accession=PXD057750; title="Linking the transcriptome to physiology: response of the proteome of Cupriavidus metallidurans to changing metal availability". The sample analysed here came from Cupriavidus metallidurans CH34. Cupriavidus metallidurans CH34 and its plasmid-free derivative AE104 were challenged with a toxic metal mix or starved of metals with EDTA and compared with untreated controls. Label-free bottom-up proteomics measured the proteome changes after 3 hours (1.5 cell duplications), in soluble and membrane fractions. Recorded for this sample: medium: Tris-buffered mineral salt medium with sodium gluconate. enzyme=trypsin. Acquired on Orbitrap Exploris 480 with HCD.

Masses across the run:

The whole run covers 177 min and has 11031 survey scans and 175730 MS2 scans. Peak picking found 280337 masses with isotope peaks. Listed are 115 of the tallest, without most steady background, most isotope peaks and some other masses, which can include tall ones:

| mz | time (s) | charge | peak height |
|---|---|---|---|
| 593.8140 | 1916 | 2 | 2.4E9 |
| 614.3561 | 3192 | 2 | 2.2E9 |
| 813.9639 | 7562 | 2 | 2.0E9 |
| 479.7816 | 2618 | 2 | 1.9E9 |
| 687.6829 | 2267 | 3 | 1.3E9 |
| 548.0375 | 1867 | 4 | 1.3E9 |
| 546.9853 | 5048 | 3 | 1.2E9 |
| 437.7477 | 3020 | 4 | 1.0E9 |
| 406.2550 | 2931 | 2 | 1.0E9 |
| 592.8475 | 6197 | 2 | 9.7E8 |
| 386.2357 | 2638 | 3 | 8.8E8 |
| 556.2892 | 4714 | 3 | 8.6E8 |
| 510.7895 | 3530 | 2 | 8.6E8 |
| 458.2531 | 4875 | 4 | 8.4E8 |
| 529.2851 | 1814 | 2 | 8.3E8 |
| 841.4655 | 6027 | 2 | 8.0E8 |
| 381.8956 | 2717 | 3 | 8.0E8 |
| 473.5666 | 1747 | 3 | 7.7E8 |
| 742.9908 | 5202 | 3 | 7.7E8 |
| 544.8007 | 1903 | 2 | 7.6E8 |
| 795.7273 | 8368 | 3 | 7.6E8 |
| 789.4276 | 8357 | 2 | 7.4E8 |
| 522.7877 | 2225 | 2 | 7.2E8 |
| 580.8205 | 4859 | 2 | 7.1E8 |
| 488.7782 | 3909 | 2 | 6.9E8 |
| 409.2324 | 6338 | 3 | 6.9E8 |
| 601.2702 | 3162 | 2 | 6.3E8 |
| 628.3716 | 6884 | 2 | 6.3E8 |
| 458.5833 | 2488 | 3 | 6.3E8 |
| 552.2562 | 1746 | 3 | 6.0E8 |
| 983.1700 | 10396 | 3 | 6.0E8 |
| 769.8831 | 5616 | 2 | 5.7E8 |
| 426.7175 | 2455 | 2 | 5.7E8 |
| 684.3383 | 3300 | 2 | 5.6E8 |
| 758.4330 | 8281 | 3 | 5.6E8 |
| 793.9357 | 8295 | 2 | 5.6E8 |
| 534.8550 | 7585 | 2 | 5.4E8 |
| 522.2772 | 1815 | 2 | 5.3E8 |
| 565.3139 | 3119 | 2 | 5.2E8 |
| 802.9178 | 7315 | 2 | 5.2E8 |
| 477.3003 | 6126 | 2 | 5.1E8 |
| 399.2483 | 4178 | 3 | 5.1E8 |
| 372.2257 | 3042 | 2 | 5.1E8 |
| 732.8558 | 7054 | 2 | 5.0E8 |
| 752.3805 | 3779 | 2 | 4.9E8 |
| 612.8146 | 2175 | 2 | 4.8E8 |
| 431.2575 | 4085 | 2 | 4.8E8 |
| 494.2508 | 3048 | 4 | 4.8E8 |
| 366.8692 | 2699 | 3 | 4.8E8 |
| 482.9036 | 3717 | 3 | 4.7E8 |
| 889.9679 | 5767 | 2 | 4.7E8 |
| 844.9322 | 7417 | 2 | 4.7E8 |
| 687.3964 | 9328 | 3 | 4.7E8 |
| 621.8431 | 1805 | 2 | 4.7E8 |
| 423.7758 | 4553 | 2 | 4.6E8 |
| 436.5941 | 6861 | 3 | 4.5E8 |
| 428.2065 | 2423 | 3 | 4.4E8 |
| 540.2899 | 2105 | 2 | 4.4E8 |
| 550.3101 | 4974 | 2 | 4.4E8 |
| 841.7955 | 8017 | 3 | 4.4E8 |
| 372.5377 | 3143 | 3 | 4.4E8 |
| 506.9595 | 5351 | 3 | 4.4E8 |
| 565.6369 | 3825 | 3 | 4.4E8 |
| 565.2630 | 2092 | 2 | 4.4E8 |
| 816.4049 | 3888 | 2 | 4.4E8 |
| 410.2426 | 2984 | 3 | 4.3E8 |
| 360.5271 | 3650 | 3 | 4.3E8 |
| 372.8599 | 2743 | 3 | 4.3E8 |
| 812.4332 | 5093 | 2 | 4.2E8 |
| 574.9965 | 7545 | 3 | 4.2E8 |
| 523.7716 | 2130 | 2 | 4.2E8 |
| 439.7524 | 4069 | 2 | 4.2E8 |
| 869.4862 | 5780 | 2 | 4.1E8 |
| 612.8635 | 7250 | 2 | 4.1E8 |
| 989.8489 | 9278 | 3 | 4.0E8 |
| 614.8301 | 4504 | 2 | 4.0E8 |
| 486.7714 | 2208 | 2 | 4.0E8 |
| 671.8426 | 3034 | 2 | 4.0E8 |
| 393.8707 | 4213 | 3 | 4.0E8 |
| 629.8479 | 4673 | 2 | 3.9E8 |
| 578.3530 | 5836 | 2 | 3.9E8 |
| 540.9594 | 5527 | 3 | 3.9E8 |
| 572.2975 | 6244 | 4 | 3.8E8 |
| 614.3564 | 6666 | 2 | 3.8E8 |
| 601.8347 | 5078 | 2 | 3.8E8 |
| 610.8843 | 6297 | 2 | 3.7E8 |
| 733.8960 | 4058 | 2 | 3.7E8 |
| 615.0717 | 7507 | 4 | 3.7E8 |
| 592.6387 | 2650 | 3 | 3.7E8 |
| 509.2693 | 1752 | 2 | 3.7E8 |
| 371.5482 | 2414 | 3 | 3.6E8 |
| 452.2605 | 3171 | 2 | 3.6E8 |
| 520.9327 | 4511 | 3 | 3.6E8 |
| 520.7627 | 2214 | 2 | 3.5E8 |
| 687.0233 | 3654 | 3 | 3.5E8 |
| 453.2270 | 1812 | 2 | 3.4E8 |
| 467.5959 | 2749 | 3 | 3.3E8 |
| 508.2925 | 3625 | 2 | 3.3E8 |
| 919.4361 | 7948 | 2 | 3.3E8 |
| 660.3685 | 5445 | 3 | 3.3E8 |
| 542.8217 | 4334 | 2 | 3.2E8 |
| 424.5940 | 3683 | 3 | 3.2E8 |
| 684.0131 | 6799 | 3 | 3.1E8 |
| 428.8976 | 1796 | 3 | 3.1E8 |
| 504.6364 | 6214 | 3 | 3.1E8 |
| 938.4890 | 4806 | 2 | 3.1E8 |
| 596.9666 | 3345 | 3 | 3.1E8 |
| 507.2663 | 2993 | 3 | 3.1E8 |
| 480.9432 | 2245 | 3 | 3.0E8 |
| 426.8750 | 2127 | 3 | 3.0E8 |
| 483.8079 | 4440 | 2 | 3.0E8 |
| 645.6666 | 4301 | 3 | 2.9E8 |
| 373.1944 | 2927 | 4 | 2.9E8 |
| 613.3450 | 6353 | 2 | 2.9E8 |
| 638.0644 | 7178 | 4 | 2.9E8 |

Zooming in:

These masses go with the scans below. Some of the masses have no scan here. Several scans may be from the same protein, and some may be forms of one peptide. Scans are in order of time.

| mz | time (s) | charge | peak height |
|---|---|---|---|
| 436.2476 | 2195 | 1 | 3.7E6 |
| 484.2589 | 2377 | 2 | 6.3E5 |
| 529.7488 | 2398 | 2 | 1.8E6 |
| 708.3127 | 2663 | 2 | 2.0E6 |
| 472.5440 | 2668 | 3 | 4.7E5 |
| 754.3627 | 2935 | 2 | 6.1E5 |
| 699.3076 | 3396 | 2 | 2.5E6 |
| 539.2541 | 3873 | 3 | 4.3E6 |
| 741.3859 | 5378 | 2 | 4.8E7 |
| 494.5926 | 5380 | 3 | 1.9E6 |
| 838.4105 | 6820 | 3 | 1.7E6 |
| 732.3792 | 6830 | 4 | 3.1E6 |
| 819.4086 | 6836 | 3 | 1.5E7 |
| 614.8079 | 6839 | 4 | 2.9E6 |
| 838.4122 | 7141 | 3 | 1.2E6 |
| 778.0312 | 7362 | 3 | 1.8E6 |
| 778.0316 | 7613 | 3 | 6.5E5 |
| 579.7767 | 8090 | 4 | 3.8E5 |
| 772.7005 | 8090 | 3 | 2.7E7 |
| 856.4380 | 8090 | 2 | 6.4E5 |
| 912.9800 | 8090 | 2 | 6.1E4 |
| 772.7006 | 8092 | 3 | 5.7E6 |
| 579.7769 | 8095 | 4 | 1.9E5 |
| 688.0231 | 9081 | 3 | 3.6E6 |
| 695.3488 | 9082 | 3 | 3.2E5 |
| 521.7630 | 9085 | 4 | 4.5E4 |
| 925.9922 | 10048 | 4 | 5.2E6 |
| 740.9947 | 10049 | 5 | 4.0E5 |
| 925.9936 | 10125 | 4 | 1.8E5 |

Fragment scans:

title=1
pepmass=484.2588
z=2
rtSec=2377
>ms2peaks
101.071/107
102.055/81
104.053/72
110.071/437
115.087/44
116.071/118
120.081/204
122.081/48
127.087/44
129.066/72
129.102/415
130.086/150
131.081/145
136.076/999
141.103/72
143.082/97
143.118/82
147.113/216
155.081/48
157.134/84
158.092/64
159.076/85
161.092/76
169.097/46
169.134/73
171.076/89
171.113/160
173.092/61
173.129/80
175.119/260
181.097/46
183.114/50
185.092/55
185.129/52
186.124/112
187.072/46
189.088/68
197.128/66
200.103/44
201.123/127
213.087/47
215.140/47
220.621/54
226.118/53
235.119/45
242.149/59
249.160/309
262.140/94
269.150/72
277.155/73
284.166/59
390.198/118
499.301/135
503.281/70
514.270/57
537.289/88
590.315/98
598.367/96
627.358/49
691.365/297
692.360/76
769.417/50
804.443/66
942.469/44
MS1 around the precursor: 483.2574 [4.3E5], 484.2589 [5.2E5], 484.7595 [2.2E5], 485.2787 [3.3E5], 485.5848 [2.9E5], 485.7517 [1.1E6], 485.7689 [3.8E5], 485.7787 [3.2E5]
Likeliest peptide: YLTSLGADK (99%)
Protein: Bifunctional purine biosynthesis protein PurH (purH, Q1LRB3)
Peaks accounted for:
147.113  y1 +K
262.140  y2 +D
390.198  y4 +GA
503.281  y5 +L
590.315  y6 +S
691.365  y7 +T
804.443  y8 +L
277.155  b2 +YL
129.102  y1-H2O
130.086  y1-NH3
249.160  a2
242.149  LGA internal
136.076  imm Y

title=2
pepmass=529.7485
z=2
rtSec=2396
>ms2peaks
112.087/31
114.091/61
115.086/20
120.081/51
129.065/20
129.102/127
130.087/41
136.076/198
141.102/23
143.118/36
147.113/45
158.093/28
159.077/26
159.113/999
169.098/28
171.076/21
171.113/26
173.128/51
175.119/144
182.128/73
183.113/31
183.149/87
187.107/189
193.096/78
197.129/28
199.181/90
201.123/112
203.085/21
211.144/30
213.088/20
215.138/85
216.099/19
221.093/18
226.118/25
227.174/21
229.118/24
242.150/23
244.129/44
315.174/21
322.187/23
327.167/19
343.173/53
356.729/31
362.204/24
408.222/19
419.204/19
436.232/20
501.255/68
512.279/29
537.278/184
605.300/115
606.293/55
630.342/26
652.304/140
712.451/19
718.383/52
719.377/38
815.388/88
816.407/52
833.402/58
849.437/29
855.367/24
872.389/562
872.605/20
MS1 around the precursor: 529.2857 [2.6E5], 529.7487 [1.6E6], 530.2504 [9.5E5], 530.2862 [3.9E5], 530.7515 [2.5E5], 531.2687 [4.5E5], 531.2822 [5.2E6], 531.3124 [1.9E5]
Likeliest peptide: SVGYDTNFR (99%)
Protein: Bifunctional purine biosynthesis protein PurH (purH, Q1LRB3)
Peaks accounted for:
175.119  y1 +R
322.187  y2 +F
436.232  y3 +N
537.278  y4 +T
652.304  y5 +D
872.389  y7 +GY
187.107  b2 +SV
244.129  b3 +G
158.093  y1-NH3
419.204  y3-NH3
855.367  y7-NH3
169.098  b2-H2O
226.118  b3-H2O
159.113  a2
193.096  GY-CO internal
216.099  TN internal
221.093  GY internal
112.087  imm R-NH3
120.081  imm F
136.076  imm Y

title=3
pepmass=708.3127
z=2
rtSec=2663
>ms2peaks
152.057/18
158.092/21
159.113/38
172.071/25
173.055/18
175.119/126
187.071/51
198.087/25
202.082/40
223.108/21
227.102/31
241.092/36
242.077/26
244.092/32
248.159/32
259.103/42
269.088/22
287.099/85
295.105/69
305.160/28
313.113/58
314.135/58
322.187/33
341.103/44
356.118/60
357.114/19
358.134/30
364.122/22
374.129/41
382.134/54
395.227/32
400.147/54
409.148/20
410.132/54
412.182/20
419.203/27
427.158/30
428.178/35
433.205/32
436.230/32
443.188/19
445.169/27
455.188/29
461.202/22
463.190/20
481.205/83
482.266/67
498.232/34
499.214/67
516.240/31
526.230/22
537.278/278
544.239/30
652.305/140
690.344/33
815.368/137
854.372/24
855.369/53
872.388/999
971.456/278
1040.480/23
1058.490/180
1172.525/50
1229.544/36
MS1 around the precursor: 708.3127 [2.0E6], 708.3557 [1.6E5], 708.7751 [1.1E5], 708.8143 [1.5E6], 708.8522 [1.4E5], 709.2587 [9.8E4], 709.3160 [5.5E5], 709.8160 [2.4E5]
Relative to scan 2, the neutral mass is about 357.13 Da heavier. The peaks in common include scan 2's y1, y2, y3, y4, y5 and y7. Moved by the same mass: scan 2's b2 to 544.239 (b6 here).
Likeliest peptide: AN[Deamidated]GNSVGYDTNFR (98%)
Protein: Bifunctional purine biosynthesis protein PurH (purH, Q1LRB3)
Peaks accounted for:
175.119  y1 +R
322.187  y2 +F
436.230  y3 +N
537.278  y4 +T
652.305  y5 +D
815.368  y6 +Y
872.388  y7 +G
971.456  y8 +V
1058.490  y9 +S
1172.525  y10 +N
1229.544  y11 +G
187.071  b2 +AN[Deamidated]
244.092  b3 +G
358.134  b4 +N
445.169  b5 +S
544.239  b6 +V
158.092  y1-NH3
305.160  y2-NH3
419.203  y3-NH3
854.372  y7-H2O
855.369  y7-NH3
1040.480  y9-H2O
427.158  b5-H2O
526.230  b6-H2O
516.240  a6
172.071  GN internal
173.055  N[Deamidated]G internal
202.082  NS internal
241.092  GNS-H2O internal
259.103  GNS internal
287.099  N[Deamidated]GN internal
374.129  N[Deamidated]GNS internal

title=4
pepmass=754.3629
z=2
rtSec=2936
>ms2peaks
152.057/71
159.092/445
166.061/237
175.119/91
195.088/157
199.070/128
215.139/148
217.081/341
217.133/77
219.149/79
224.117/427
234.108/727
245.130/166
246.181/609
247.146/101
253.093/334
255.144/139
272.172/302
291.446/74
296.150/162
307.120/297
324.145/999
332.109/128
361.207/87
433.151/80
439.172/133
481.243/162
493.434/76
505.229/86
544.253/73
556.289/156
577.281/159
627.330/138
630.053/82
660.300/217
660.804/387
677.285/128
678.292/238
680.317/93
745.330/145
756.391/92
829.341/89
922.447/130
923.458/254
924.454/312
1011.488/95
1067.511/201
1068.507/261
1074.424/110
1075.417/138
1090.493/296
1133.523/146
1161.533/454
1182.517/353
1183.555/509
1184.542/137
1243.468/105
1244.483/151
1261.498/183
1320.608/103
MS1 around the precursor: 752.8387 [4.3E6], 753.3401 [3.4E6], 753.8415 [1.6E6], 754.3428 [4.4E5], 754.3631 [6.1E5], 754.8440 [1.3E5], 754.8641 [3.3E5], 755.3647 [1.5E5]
Likeliest peptide: VFAHTAQYDGAITN (85%)
Protein: Bifunctional purine biosynthesis protein PurH (purH, Q1LRB3)
Peaks accounted for:
234.108  y2 +TN
247.146  b2 +VF
556.289  b5 +AHT
627.330  b6 +A
1090.493  b10
1161.533  b11 +A
217.081  y2-NH3
219.149  a2

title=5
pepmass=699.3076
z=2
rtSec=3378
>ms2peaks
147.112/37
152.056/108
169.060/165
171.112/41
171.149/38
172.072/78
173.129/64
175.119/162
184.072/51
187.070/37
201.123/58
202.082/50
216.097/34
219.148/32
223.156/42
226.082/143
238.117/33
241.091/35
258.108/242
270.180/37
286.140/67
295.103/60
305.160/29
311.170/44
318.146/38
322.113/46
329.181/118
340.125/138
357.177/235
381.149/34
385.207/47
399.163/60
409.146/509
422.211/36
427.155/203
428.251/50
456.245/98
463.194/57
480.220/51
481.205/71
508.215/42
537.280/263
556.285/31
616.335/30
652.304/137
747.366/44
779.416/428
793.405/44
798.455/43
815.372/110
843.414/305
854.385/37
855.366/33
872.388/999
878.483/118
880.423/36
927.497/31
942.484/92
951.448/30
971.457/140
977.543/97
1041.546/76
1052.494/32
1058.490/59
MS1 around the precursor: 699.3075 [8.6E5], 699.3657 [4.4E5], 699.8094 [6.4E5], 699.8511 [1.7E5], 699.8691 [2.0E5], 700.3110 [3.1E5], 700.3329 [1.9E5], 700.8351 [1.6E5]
Relative to scan 3, the neutral mass is about 18.01 Da lighter. Recurring here: scan 3's y1, y4, y5, y6, y7, y8 and y9. Shifted by that mass: that scan's b2 to 169.060, b3 to 226.082, b4 to 340.125, b5 to 427.155.
Likeliest peptide: AN[Ammonia-loss]GNSVGYDTNFR (70%)
Protein: Bifunctional purine biosynthesis protein PurH (purH, Q1LRB3), if the peptide is right
Peaks accounted for:
175.119  y1 +R
537.280  y4 +TNF
652.304  y5 +D
815.372  y6 +Y
872.388  y7 +G
971.457  y8 +V
1058.490  y9 +S
169.060  b2 +AN[Ammonia-loss]
226.082  b3 +G
340.125  b4 +N
427.155  b5 +S
305.160  y2-NH3
854.385  y7-H2O
855.366  y7-NH3
322.113  b4-H2O
409.146  b5-H2O
508.215  b6-H2O
399.163  a5
172.072  GN internal
184.072  NS-H2O internal
202.082  NS internal
216.097  TN internal

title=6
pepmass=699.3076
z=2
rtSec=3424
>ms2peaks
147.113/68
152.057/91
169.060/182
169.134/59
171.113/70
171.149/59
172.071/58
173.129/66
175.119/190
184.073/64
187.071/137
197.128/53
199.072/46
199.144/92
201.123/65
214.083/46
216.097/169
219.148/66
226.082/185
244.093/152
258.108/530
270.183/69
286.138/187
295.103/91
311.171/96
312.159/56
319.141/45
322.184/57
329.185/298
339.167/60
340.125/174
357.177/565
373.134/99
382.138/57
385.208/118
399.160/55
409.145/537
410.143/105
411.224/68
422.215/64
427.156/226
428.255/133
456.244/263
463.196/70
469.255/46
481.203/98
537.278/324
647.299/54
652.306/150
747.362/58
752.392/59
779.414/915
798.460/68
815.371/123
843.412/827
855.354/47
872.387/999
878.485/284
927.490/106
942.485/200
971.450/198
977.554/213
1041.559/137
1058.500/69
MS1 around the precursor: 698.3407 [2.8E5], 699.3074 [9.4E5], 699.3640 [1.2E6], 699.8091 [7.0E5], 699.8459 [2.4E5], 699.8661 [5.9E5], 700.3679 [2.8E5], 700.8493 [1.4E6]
Relative to scan 3, the neutral mass is about 18.01 Da lighter. The peaks in common include that scan's y1, y2, y4, y5, y6, y7, y8 and y9. Shifted by that mass: that scan's b2 to 169.060, b3 to 226.082, b4 to 340.125, b5 to 427.156.
Likeliest peptide: AN[Ammonia-loss]GNSVGYDTNFR (70%)
Protein: Bifunctional purine biosynthesis protein PurH (purH, Q1LRB3), if the peptide is right
Peaks accounted for:
175.119  y1 +R
322.184  y2 +F
537.278  y4 +TN
652.306  y5 +D
815.371  y6 +Y
872.387  y7 +G
971.450  y8 +V
1058.500  y9 +S
169.060  b2 +AN[Ammonia-loss]
226.082  b3 +G
340.125  b4 +N
427.156  b5 +S
855.354  y7-NH3
409.145  b5-H2O
399.160  a5

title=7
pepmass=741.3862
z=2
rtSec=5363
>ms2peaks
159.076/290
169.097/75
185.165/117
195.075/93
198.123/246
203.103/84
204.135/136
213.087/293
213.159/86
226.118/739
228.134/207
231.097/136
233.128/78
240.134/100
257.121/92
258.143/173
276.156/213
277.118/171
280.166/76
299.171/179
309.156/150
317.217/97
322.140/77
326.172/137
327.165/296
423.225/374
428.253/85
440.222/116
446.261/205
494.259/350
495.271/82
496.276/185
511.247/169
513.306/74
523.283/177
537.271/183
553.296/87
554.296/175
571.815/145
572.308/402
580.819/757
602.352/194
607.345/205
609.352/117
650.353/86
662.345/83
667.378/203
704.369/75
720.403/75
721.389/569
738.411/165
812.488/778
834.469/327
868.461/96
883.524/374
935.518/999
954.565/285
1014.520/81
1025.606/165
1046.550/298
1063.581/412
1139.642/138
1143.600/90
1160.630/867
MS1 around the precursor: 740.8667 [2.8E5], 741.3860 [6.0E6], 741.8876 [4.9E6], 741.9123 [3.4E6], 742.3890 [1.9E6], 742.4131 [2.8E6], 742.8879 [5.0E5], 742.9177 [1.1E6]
Likeliest peptide: SAYPQTLNLAFEK (99%)
Protein: Bifunctional purine biosynthesis protein PurH (purH, Q1LRB3)
Peaks accounted for:
276.156  y2 +EK
423.225  y3 +F
494.259  y4 +A
607.345  y5 +L
721.389  y6 +N
834.469  y7 +L
935.518  y8 +T
1063.581  y9 +Q
1160.630  y10 +P
580.819  y10++
662.345  y11++ +Y
159.076  b2 +SA
322.140  b3 +Y
258.143  y2-H2O
704.369  y6-NH3
1046.550  y9-NH3
523.283  y9-H2O++
1143.600  y10-NH3
571.815  y10-H2O++
572.308  y10-NH3++
198.123  PQ-CO internal
226.118  PQ internal
228.134  LN internal
277.118  FE internal
299.171  NLA internal
309.156  PQT-H2O internal
327.165  PQT internal
554.296  PQTLN internal
667.378  PQTLNL internal

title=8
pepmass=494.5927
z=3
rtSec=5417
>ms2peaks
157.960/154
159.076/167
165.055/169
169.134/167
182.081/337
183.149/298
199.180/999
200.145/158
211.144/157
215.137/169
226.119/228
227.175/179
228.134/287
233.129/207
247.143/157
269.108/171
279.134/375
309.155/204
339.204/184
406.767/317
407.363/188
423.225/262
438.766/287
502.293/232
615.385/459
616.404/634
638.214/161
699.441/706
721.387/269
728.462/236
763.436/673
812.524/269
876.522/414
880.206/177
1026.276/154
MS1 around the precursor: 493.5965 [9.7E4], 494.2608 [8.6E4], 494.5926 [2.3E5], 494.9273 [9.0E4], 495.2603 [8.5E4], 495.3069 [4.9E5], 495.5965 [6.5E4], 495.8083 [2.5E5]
The same neutral mass as scan 7, at another charge. Recurring here: scan 7's b2, y3 and y6.
Likeliest peptide: SAYPQTLNLAFEK (90%)
Protein: Bifunctional purine biosynthesis protein PurH (purH, Q1LRB3)
Peaks accounted for:
423.225  y3 +FEK
721.387  y6 +NLA
159.076  b2 +SA

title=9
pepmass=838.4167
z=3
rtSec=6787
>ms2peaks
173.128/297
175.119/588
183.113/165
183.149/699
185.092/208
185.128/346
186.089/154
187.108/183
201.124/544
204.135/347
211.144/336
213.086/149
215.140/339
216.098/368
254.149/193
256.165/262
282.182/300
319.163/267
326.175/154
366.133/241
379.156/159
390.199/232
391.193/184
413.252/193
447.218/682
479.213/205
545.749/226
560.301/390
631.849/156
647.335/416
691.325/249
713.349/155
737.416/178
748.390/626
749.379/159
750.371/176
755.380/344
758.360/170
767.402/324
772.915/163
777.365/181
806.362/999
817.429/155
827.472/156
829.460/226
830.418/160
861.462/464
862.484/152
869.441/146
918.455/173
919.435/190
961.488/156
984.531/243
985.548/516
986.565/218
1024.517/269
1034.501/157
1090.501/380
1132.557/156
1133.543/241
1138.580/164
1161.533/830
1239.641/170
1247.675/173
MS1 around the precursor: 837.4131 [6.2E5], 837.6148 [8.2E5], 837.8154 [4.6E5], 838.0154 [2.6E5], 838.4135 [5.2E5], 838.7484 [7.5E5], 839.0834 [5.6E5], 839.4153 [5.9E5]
Against scan 4, this peptide measures about 1005.52 Da heavier. Shared peaks include that scan's b10 and b11. Shifted by that mass: that scan's y2 to 1239.641 (y11 here).
Likeliest peptide: VFAHTAQYDGAITNYLTSLGADK[Carbamidomethyl] (75%)
Protein: Bifunctional purine biosynthesis protein PurH (purH, Q1LRB3), if the peptide is right
Peaks accounted for:
204.135  y1 +K[Carbamidomethyl]
319.163  y2 +D
390.199  y3 +A
447.218  y4 +G
560.301  y5 +L
647.335  y6 +S
748.390  y7 +T
861.462  y8 +L
1024.517  y9 +Y
1138.580  y10 +N
1239.641  y11 +T
755.380  b7
918.455  b8 +Y
1090.501  b10 +DG
545.749  b10++
1161.533  b11 +A
187.108  y1-NH3
1133.543  a11

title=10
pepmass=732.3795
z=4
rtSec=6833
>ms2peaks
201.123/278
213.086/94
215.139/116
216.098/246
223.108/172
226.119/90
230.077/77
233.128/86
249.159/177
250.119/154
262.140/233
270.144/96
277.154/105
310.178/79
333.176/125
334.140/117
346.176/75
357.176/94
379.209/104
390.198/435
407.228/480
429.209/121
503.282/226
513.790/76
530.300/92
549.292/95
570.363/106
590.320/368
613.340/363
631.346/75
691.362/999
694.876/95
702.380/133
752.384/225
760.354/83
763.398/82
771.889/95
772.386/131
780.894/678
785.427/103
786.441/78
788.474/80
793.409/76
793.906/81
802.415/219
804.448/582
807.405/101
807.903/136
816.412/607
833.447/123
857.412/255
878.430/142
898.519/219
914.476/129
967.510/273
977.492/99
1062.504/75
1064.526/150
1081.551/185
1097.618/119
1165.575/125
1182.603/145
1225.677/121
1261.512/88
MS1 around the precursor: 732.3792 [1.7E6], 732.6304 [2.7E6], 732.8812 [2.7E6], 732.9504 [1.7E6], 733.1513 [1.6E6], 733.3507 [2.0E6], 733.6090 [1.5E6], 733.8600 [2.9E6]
Compared with scan 1, this peptide measures about 1958.99 Da heavier. Recurring here: that scan's y2, y4, y5, y6, y7 and y8.
Likeliest peptide: LATK[Carbamidomethyl]VFAHTAQYDGAITNYLTSLGADK (60%); else [Carbamidomethyl]-LATKVFAHTAQYDGAITNYLTSLGADK (15%)
Protein: Bifunctional purine biosynthesis protein PurH (purH, Q1LRB3), if the peptide is right
Peaks accounted for under the best match:
262.140  y2 +DK
333.176  y3 +A
390.198  y4 +G
503.282  y5 +L
590.320  y6 +S
691.362  y7 +T
804.448  y8 +L
967.510  y9 +Y
1081.551  y10 +N
1182.603  y11 +T
570.363  b5
788.474  b7 +FA
513.790  b9++ +HT
1097.618  b10 +A
1225.677  b11 +Q
613.340  b11++
694.876  b12++ +Y
752.384  b13++ +D
780.894  b14++ +G
816.412  b15++ +A
786.441  y8-H2O
1064.526  y10-NH3
1165.575  y11-NH3
771.889  b14-H2O++
772.386  b14-NH3++
807.405  b15-H2O++
807.903  b15-NH3++
914.476  b17-H2O++
201.123  SL internal
215.139  IT internal
216.098  TN internal
249.159  YL-CO internal
277.154  YL internal
357.176  DGAI internal

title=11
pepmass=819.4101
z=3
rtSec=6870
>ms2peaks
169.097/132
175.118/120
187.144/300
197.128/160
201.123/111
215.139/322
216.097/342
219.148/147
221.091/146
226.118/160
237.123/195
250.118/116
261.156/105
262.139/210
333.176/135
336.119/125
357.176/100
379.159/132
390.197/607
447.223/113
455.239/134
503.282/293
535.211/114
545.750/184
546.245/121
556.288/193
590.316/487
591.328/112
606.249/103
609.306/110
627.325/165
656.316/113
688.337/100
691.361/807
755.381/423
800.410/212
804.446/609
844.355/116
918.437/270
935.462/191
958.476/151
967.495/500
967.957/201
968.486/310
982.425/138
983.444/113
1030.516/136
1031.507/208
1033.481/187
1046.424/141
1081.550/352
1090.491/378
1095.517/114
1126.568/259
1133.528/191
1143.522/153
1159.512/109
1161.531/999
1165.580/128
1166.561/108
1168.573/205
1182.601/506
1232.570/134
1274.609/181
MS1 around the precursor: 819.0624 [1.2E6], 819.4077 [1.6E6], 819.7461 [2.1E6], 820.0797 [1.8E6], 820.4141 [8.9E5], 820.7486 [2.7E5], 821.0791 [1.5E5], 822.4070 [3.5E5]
Compared with scan 4, this peptide measures about 948.50 Da heavier. The peaks in common include that scan's b5, b6, b10 and b11. Shifted by that mass: scan 4's y2 to 1182.601 (y11 here).
Likeliest peptide: VFAHTAQYDGAITNYLTSLGADK (99%)
Protein: Bifunctional purine biosynthesis protein PurH (purH, Q1LRB3)
Peaks accounted for:
262.139  y2 +DK
333.176  y3 +A
390.197  y4 +G
503.282  y5 +L
590.316  y6 +S
691.361  y7 +T
804.446  y8 +L
1081.550  y10 +NY
1182.601  y11 +T
455.239  b4
556.288  b5 +T
627.325  b6 +A
755.381  b7 +Q
918.437  b8 +Y
1033.481  b9 +D
1090.491  b10 +G
545.750  b10++
1161.531  b11 +A
1274.609  b12 +I
688.337  b13++ +T
1165.580  y11-NH3
1143.522  b11-H2O
219.148  a2
1133.528  a11
187.144  IT-CO internal
197.128  IT-H2O internal
201.123  SL internal
215.139  IT internal
216.097  TN internal
336.119  YDG internal
357.176  DGAI internal
379.159  TNY internal

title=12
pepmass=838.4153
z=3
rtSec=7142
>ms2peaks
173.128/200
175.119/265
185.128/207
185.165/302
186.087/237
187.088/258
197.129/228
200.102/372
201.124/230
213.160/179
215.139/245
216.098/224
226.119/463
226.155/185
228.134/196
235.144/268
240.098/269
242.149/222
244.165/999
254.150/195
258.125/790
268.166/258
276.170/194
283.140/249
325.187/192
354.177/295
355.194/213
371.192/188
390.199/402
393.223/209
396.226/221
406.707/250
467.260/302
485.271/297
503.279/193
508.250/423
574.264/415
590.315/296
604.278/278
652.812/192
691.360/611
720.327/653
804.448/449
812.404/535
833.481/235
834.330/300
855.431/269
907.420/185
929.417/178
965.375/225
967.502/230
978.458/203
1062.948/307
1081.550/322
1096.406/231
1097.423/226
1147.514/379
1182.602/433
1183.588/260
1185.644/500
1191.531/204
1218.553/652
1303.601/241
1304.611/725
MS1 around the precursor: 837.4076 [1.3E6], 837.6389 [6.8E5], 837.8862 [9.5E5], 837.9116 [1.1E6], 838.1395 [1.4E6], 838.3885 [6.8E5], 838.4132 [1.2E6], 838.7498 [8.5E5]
Relative to scan 11, this peptide measures about 57.02 Da heavier. Shared peaks include that scan's y4, y5, y6, y7, y8, y10 and y11. Shifted by that mass, divided by the ion's charge: that scan's b7 to 812.404, b10 to 1147.514, b10++ to 574.264, b11 to 1218.553.
Likeliest peptide: VFAH[Carbamidomethyl]TAQYDGAITNYLTSLGADK (55%); else [Carbamidomethyl]-VFAHTAQYDGAITNYLTSLGADK (5%)
Protein: Bifunctional purine biosynthesis protein PurH (purH, Q1LRB3), if the peptide is right
Peaks accounted for under the best match:
390.199  y4
503.279  y5 +L
590.315  y6 +S
691.360  y7 +T
804.448  y8 +L
967.502  y9 +Y
1081.550  y10 +N
1182.602  y11 +T
812.404  b7
406.707  b7++
1147.514  b10 +YDG
574.264  b10++
1218.553  b11 +A
187.088  y4-NH3++
485.271  y5-H2O
242.149  GAI internal

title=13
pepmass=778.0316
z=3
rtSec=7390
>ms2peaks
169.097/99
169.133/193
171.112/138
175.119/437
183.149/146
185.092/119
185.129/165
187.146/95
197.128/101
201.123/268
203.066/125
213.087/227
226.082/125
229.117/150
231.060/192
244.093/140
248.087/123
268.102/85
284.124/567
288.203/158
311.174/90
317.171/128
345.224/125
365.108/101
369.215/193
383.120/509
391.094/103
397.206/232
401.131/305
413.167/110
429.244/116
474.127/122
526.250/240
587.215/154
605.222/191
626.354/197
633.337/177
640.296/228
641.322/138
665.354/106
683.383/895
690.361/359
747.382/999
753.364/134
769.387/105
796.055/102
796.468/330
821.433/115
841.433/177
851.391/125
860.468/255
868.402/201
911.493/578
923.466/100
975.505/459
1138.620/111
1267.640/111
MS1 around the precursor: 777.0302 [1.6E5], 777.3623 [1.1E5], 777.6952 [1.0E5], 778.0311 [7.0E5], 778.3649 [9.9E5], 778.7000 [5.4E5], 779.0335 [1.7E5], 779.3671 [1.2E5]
Likeliest peptide: DDC[Carbamidomethyl]TLPDAIENIDIGGPTM[Oxidation]LR (99%)
Protein: Bifunctional purine biosynthesis protein PurH (purH, Q1LRB3)
Peaks accounted for:
175.119  y1 +R
288.203  y2 +L
633.337  y5 +PTM[Oxidation]
317.171  y5++
690.361  y6 +G
747.382  y7 +G
860.468  y8 +I
975.505  y9 +D
231.060  b2 +DD
391.094  b3 +C[Carbamidomethyl]
605.222  b5 +TL
683.383  y7-CH4SO
796.468  y8-CH4SO
911.493  y9-CH4SO
1138.620  y11-CH4SO
474.127  b4-H2O
587.215  b5-H2O
203.066  a2
284.124  PDA internal
397.206  LPDA internal
526.250  PDAIE internal
640.296  PDAIEN internal

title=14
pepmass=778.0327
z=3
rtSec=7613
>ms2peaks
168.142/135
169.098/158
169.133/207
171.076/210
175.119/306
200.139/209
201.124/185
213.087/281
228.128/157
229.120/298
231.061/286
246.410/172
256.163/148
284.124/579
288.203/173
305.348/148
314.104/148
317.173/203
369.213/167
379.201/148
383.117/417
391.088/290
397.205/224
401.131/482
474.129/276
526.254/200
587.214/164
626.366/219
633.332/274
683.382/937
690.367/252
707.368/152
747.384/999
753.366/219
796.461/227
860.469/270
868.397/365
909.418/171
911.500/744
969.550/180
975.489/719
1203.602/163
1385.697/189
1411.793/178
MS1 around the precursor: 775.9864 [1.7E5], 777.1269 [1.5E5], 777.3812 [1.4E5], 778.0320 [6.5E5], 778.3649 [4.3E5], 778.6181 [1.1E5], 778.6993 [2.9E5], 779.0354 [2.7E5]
Same precursor as scan 13, but 4 min later. The peaks in common include scan 13's y1, y2, y5, y5++, y6, y7, y8 and y9.
Likeliest peptide: DDC[Carbamidomethyl]TLPDAIENIDIGGPTM[Oxidation]LR (90%)
Protein: Bifunctional purine biosynthesis protein PurH (purH, Q1LRB3)
Peaks accounted for:
175.119  y1 +R
288.203  y2 +L
633.332  y5 +PTM[Oxidation]
317.173  y5++
690.367  y6 +G
747.384  y7 +G
860.469  y8 +I
975.489  y9 +D
231.061  b2 +DD
391.088  b3 +C[Carbamidomethyl]
626.366  y6-CH4SO
683.382  y7-CH4SO
911.500  y9-CH4SO
474.129  b4-H2O
587.214  b5-H2O
284.124  PDA internal
397.205  LPDA internal
526.254  PDAIE internal

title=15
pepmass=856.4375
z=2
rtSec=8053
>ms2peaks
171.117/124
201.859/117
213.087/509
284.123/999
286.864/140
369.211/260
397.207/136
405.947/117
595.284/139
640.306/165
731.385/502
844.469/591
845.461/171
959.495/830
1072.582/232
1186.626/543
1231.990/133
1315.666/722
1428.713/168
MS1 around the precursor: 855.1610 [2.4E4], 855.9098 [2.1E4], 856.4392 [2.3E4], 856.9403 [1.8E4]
Likeliest peptide: PDAIENIDIGGPTMLR (99%)
Protein: Bifunctional purine biosynthesis protein PurH (purH, Q1LRB3)
Peaks accounted for:
731.385  y7
844.469  y8 +I
959.495  y9 +D
1072.582  y10 +I
1186.626  y11 +N
1315.666  y12 +E
213.087  b2 +PD
284.123  b3 +A
397.207  b4 +I
369.211  a4

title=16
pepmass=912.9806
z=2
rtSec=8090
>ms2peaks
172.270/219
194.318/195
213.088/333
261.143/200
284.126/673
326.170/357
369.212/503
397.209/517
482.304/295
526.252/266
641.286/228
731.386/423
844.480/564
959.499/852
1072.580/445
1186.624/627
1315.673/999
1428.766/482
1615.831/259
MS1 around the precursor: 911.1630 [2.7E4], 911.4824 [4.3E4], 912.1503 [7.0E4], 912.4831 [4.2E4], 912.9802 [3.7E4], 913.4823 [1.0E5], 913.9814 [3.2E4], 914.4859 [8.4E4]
Relative to scan 15, this peptide measures about 113.09 Da heavier. The two peak together, so the shorter may have broken off the longer in the ion source. Shared peaks include that scan's y7, y8, y9, y10, y11 and y12. Shifted by that mass: that scan's b2 to 326.170 (b3 here), b3 to 397.209 (b4 here).
Likeliest peptide: LPDAIENIDIGGPTMLR (99%)
Protein: Bifunctional purine biosynthesis protein PurH (purH, Q1LRB3)
Peaks accounted for:
731.386  y7
844.480  y8 +I
959.499  y9 +D
1072.580  y10 +I
1186.624  y11 +N
1315.673  y12 +E
1428.766  y13 +I
326.170  b3 +LPD
397.209  b4 +A
369.212  a4
213.088  PD internal
284.126  PDA internal
526.252  PDAIE internal

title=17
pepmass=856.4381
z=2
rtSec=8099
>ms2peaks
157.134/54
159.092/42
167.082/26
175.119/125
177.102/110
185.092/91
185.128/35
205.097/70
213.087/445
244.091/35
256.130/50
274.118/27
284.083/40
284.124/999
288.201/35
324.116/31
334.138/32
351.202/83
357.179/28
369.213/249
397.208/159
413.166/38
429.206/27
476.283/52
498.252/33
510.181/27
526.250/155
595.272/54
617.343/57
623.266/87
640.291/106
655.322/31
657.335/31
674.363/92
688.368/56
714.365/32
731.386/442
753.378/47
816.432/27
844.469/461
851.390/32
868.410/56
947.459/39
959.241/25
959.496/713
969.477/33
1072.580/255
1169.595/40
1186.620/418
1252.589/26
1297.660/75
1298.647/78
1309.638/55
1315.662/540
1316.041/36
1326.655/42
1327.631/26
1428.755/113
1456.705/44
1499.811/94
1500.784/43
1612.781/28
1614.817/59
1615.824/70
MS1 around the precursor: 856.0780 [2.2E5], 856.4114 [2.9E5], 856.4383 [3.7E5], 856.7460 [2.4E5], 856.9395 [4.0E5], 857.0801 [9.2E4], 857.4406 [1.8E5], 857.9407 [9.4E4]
The same precursor as scan 15. Recurring here: scan 15's b3, b4, y7, y8, y9, y10, y11 and y12.
Likeliest peptide: PDAIENIDIGGPTMLR (99%)
Protein: Bifunctional purine biosynthesis protein PurH (purH, Q1LRB3)
Peaks accounted for:
175.119  y1 +R
288.201  y2 +L
617.343  y5 +PTM
674.363  y6 +G
731.386  y7 +G
844.469  y8 +I
959.496  y9 +D
1072.580  y10 +I
1186.620  y11 +N
1315.662  y12 +E
1428.755  y13 +I
1614.817  y15 +DA
213.087  b2 +PD
284.124  b3 +A
397.208  b4 +I
526.250  b5 +E
640.291  b6 +N
753.378  b7 +I
868.410  b8 +D
657.335  y6-NH3
714.365  y7-NH3
1169.595  y11-NH3
1297.660  y12-H2O
1298.647  y12-NH3
623.266  b6-NH3
185.092  a2
256.130  a3
369.213  a4
498.252  a5
157.134  AI-CO internal
185.128  AI internal
244.091  EN internal
357.179  IEN internal
1615.824  y15 isotope

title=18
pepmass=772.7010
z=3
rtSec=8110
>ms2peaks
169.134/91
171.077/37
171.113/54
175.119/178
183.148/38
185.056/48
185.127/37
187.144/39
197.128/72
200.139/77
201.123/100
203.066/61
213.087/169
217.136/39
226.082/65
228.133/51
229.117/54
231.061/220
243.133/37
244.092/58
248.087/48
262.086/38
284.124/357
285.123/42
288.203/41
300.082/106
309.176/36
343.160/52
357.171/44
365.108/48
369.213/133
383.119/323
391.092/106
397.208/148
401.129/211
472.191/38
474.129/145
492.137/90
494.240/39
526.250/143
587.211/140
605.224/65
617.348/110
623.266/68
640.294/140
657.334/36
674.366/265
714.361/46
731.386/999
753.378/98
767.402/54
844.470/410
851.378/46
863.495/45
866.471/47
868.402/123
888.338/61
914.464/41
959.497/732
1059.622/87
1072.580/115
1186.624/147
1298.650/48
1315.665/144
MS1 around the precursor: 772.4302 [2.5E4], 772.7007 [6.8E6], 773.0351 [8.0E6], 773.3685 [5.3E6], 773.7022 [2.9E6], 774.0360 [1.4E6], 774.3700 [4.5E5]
Relative to scan 13, this peptide measures about 15.99 Da lighter. Shared peaks include that scan's b2, b3, b5, y1 and y2. Moved by the same mass, divided by the ion's charge: that scan's y5 to 617.348, y5++ to 309.176, y6 to 674.366, y7 to 731.386, y8 to 844.470.
Likeliest peptide: DDC[Carbamidomethyl]TLPDAIENIDIGGPTMLR (99%)
Protein: Bifunctional purine biosynthesis protein PurH (purH, Q1LRB3)
Peaks accounted for:
175.119  y1 +R
288.203  y2 +L
617.348  y5 +PTM
309.176  y5++
674.366  y6 +G
731.386  y7 +G
844.470  y8 +I
959.497  y9 +D
1072.580  y10 +I
1186.624  y11 +N
1315.665  y12 +E
231.061  b2 +DD
391.092  b3 +C[Carbamidomethyl]
492.137  b4 +T
605.224  b5 +L
888.338  b8 +PDA
657.334  y6-NH3
714.361  y7-NH3
1298.650  y12-NH3
474.129  b4-H2O
587.211  b5-H2O
203.066  a2
171.113  IG internal
185.127  AI internal
200.139  NI-CO internal
201.123  ID-CO internal
213.087  PD internal
226.082  EN-H2O internal
228.133  NI internal
229.117  ID internal
243.133  IE internal
244.092  EN internal
262.086  C[Carbamidomethyl]T internal
284.124  PDA internal
343.160  NID internal
397.208  LPDA internal
526.250  PDAIE internal
640.294  PDAIEN internal

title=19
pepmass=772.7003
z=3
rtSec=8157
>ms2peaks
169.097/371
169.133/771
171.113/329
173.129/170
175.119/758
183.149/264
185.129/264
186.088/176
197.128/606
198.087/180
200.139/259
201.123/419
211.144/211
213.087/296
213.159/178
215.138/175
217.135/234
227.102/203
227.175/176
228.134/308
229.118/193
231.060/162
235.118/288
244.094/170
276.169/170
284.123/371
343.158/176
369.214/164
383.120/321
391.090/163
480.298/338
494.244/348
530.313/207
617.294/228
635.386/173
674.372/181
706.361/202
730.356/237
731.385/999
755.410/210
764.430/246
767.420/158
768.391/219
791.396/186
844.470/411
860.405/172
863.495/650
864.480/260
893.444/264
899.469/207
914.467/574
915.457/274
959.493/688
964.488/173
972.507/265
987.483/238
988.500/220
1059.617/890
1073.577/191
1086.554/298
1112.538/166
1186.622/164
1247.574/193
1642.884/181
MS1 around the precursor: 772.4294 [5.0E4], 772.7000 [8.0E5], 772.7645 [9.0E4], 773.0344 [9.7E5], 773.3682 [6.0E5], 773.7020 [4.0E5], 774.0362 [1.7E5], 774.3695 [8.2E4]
Same precursor as scan 18. Recurring here: scan 18's b2, b3, y1, y6, y7, y8, y9 and y11.
Likeliest peptide: DDC[Carbamidomethyl]TLPDAIENIDIGGPTMLR (90%)
Protein: Bifunctional purine biosynthesis protein PurH (purH, Q1LRB3)
Peaks accounted for:
175.119  y1 +R
674.372  y6
731.385  y7 +G
844.470  y8 +I
959.493  y9 +D
1186.622  y11 +NI
231.060  b2 +DD
391.090  b3 +C[Carbamidomethyl]
706.361  y13-NH3++

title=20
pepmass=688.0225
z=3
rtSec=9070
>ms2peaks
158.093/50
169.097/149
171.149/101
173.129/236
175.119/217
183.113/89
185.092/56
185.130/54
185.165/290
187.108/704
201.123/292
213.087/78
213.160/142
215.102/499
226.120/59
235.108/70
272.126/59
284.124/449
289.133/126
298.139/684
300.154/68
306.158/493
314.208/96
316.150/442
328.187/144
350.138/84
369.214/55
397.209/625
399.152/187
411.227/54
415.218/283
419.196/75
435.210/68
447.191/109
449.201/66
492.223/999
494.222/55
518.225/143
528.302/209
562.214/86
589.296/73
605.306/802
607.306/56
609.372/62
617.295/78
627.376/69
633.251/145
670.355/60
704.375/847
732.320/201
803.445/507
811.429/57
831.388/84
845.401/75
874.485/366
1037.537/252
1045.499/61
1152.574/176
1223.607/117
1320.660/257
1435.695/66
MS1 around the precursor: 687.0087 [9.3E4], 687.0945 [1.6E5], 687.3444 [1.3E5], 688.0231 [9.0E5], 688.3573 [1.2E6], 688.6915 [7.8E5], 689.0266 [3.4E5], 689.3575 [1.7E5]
Likeliest peptide: DVTVIVDPADYAVVLGEMR (99%)
Protein: Bifunctional purine biosynthesis protein PurH (purH, Q1LRB3)
Peaks accounted for:
175.119  y1 +R
306.158  y2 +M
492.223  y4 +GE
605.306  y5 +L
704.375  y6 +V
803.445  y7 +V
874.485  y8 +A
1037.537  y9 +Y
1152.574  y10 +D
1223.607  y11 +A
1320.660  y12 +P
1435.695  y13 +D
215.102  b2 +DV
316.150  b3 +T
415.218  b4 +V
528.302  b5 +I
627.376  b6 +V
158.093  y1-NH3
289.133  y2-NH3
298.139  b3-H2O
397.209  b4-H2O
187.108  a2
169.097  PA internal
173.129  VT-CO internal
183.113  VT-H2O internal
185.092  DP-CO internal
185.165  VI-CO internal
201.123  VT internal
213.087  DP internal
213.160  VI internal
235.108  YA internal
284.124  DPA internal
300.154  LGE internal
314.208  TVI internal
328.187  IVD internal
399.152  DPAD internal
449.201  DYAV internal
518.225  PADYA internal
617.295  PADYAV internal

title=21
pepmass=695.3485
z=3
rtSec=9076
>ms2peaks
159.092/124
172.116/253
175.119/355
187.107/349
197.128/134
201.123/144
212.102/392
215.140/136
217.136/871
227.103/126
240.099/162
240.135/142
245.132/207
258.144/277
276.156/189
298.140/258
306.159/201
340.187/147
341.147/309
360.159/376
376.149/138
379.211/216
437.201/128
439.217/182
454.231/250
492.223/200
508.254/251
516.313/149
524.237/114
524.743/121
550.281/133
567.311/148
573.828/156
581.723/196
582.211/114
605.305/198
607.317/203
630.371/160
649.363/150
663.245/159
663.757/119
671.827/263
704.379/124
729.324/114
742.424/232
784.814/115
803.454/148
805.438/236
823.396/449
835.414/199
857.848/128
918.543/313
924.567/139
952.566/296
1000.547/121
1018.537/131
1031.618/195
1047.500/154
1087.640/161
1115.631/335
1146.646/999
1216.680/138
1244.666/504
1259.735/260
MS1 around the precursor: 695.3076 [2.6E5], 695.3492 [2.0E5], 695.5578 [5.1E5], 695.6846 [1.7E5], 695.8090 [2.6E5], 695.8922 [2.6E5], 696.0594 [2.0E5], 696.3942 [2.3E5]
Against scan 20, this peptide measures about 21.98 Da heavier. Shared peaks include scan 20's y1, y2, y4, y5, y6 and y7.
Likeliest peptide: DVTVIVDPADYAVVLGEMR with a sodium ion in place of a proton (+21.982 Da); the site is not settled (90%)
Protein: Bifunctional purine biosynthesis protein PurH (purH, Q1LRB3)
Peaks accounted for:
175.119  y1 +R
306.159  y2 +M
492.223  y4 +GE
605.305  y5 +L
704.379  y6 +V
803.454  y7 +V
671.827  y12++
729.324  y13++ +D
835.414  y15++ +IV
1047.500  b10
298.140  b3-H2O
187.107  a2

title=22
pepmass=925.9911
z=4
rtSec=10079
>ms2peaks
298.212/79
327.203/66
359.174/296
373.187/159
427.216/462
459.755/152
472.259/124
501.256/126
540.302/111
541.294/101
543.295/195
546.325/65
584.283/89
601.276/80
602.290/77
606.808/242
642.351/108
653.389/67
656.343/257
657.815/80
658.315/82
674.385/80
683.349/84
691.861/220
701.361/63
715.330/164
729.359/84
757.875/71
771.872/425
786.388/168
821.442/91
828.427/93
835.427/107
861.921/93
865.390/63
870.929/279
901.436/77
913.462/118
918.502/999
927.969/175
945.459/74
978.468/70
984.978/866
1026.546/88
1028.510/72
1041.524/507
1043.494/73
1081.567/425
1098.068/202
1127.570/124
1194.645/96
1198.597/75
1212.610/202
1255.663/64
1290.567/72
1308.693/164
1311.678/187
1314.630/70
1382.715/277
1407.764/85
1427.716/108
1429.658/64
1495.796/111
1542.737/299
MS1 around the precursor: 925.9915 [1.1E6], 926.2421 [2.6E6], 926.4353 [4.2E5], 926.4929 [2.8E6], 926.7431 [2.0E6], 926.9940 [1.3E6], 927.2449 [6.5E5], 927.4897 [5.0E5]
Likeliest peptide: DLPEHMAALAEHNIPTIDLLVVNLYPFQQTVAK (99%)
Protein: Bifunctional purine biosynthesis protein PurH (purH, Q1LRB3)
Peaks accounted for:
546.325  y5
674.385  y6 +Q
821.442  y7 +F
918.502  y8 +P
459.755  y8++
1081.567  y9 +Y
541.294  y9++
1194.645  y10 +L
1308.693  y11 +N
1407.764  y12 +V
865.390  b8
978.468  b9 +L
658.315  b12++ +AEH
1429.658  b13 +N
715.330  b13++
1542.737  b14 +I
771.872  b14++
870.929  b16++ +PT
984.978  b18++ +ID
1041.524  b19++ +L
1098.068  b20++ +L
861.921  b16-H2O++
327.203  VNL internal
373.187  PFQ internal
427.216  PTID internal
540.302  PTIDL internal
602.290  PFQQT internal
653.389  PTIDLL internal
701.361  PFQQTV internal

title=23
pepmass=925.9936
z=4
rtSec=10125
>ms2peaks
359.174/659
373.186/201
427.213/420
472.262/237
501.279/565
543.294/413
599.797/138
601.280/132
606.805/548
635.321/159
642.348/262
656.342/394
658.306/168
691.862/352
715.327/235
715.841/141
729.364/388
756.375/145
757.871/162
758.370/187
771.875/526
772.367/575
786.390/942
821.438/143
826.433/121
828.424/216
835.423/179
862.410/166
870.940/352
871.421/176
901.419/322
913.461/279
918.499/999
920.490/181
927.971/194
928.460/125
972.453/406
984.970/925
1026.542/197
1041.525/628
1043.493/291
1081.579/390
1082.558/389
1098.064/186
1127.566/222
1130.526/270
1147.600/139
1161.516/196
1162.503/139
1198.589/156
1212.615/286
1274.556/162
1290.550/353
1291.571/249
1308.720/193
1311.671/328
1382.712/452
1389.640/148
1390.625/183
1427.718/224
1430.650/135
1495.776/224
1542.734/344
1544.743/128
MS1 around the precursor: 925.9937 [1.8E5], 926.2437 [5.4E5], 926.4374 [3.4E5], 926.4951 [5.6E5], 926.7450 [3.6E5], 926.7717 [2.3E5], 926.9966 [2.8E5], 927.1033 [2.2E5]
The same precursor as scan 22. Shared peaks include that scan's b14++, b18++, b19++, b20++, y7, y8, y9 and y11.
Likeliest peptide: DLPEHMAALAEHNIPTIDLLVVNLYPFQQTVAK (90%)
Protein: Bifunctional purine biosynthesis protein PurH (purH, Q1LRB3)
Peaks accounted for:
821.438  y7
918.499  y8 +P
1081.579  y9 +Y
1308.720  y11 +NL
658.306  b12++
715.327  b13++ +N
1542.734  b14 +I
771.875  b14++
984.970  b18++
1041.525  b19++ +L
1098.064  b20++ +L
1147.600  b21++ +V
862.410  b16-NH3++
373.186  PFQ internal
Probably co-isolated: NMITGAAQMDGAILVC[Carbamidomethyl]SAADGPMPQTR [z=3] - b3 359.174, y4 501.279, y7 786.390, y8 901.419, y9 972.453, y10 1043.493, y11 1130.526, y12 1290.550

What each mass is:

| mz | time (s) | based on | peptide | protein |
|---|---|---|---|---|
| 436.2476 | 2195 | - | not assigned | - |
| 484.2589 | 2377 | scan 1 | YLTSLGADK | purH |
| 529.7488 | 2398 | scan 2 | SVGYDTNFR | purH |
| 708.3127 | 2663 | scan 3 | AN[Deamidated]GNSVGYDTNFR | purH |
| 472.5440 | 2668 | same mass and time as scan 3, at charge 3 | AN[Deamidated]GNSVGYDTNFR | purH |
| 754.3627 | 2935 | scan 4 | VFAHTAQYDGAITN | purH |
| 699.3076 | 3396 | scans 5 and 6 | AN[Ammonia-loss]GNSVGYDTNFR (uncertain) | purH, if the peptide is right |
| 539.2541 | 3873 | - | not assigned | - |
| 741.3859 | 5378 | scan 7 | SAYPQTLNLAFEK | purH |
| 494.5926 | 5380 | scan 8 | SAYPQTLNLAFEK | purH |
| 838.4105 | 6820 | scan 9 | VFAHTAQYDGAITNYLTSLGADK[Carbamidomethyl] (uncertain) | purH, if the peptide is right |
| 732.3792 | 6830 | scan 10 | LATK[Carbamidomethyl]VFAHTAQYDGAITNYLTSLGADK (uncertain) | purH, if the peptide is right |
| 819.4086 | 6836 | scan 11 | VFAHTAQYDGAITNYLTSLGADK | purH |
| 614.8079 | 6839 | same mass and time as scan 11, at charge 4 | VFAHTAQYDGAITNYLTSLGADK | purH |
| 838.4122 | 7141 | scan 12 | VFAH[Carbamidomethyl]TAQYDGAITNYLTSLGADK (uncertain) | purH, if the peptide is right |
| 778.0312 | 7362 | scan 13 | DDC[Carbamidomethyl]TLPDAIENIDIGGPTM[Oxidation]LR | purH |
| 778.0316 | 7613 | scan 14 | DDC[Carbamidomethyl]TLPDAIENIDIGGPTM[Oxidation]LR | purH |
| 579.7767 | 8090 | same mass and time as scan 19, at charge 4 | DDC[Carbamidomethyl]TLPDAIENIDIGGPTMLR | purH |
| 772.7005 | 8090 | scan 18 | DDC[Carbamidomethyl]TLPDAIENIDIGGPTMLR | purH |
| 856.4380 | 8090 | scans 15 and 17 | PDAIENIDIGGPTMLR | purH |
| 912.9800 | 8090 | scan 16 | LPDAIENIDIGGPTMLR | purH |
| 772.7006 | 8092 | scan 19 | DDC[Carbamidomethyl]TLPDAIENIDIGGPTMLR | purH |
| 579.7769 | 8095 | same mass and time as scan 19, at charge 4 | DDC[Carbamidomethyl]TLPDAIENIDIGGPTMLR | purH |
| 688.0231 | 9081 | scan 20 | DVTVIVDPADYAVVLGEMR | purH |
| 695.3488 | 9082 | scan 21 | DVTVIVDPADYAVVLGEMR with a sodium ion in place of a proton (+21.982 Da) (unlocalised) | purH |
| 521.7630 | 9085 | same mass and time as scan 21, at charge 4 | DVTVIVDPADYAVVLGEMR with a sodium ion in place of a proton (+21.982 Da) (unlocalised) | purH |
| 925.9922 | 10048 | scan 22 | DLPEHMAALAEHNIPTIDLLVVNLYPFQQTVAK | purH |
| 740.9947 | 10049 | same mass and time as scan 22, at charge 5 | DLPEHMAALAEHNIPTIDLLVVNLYPFQQTVAK | purH |
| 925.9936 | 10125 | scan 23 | DLPEHMAALAEHNIPTIDLLVVNLYPFQQTVAK | purH |

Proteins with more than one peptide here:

- Scans 1, 2, 3, 4, 7, 8, 11, 13, 14, 15, 16, 17, 18, 19, 20, 21, 22 and 23: 11 peptides of Bifunctional purine biosynthesis protein PurH (purH, Q1LRB3). These scans cover residues 79-132, 140-171, 176-198 and 204-216 of its 524 residues. Scans 5, 6, 9, 10 and 12 may belong here too.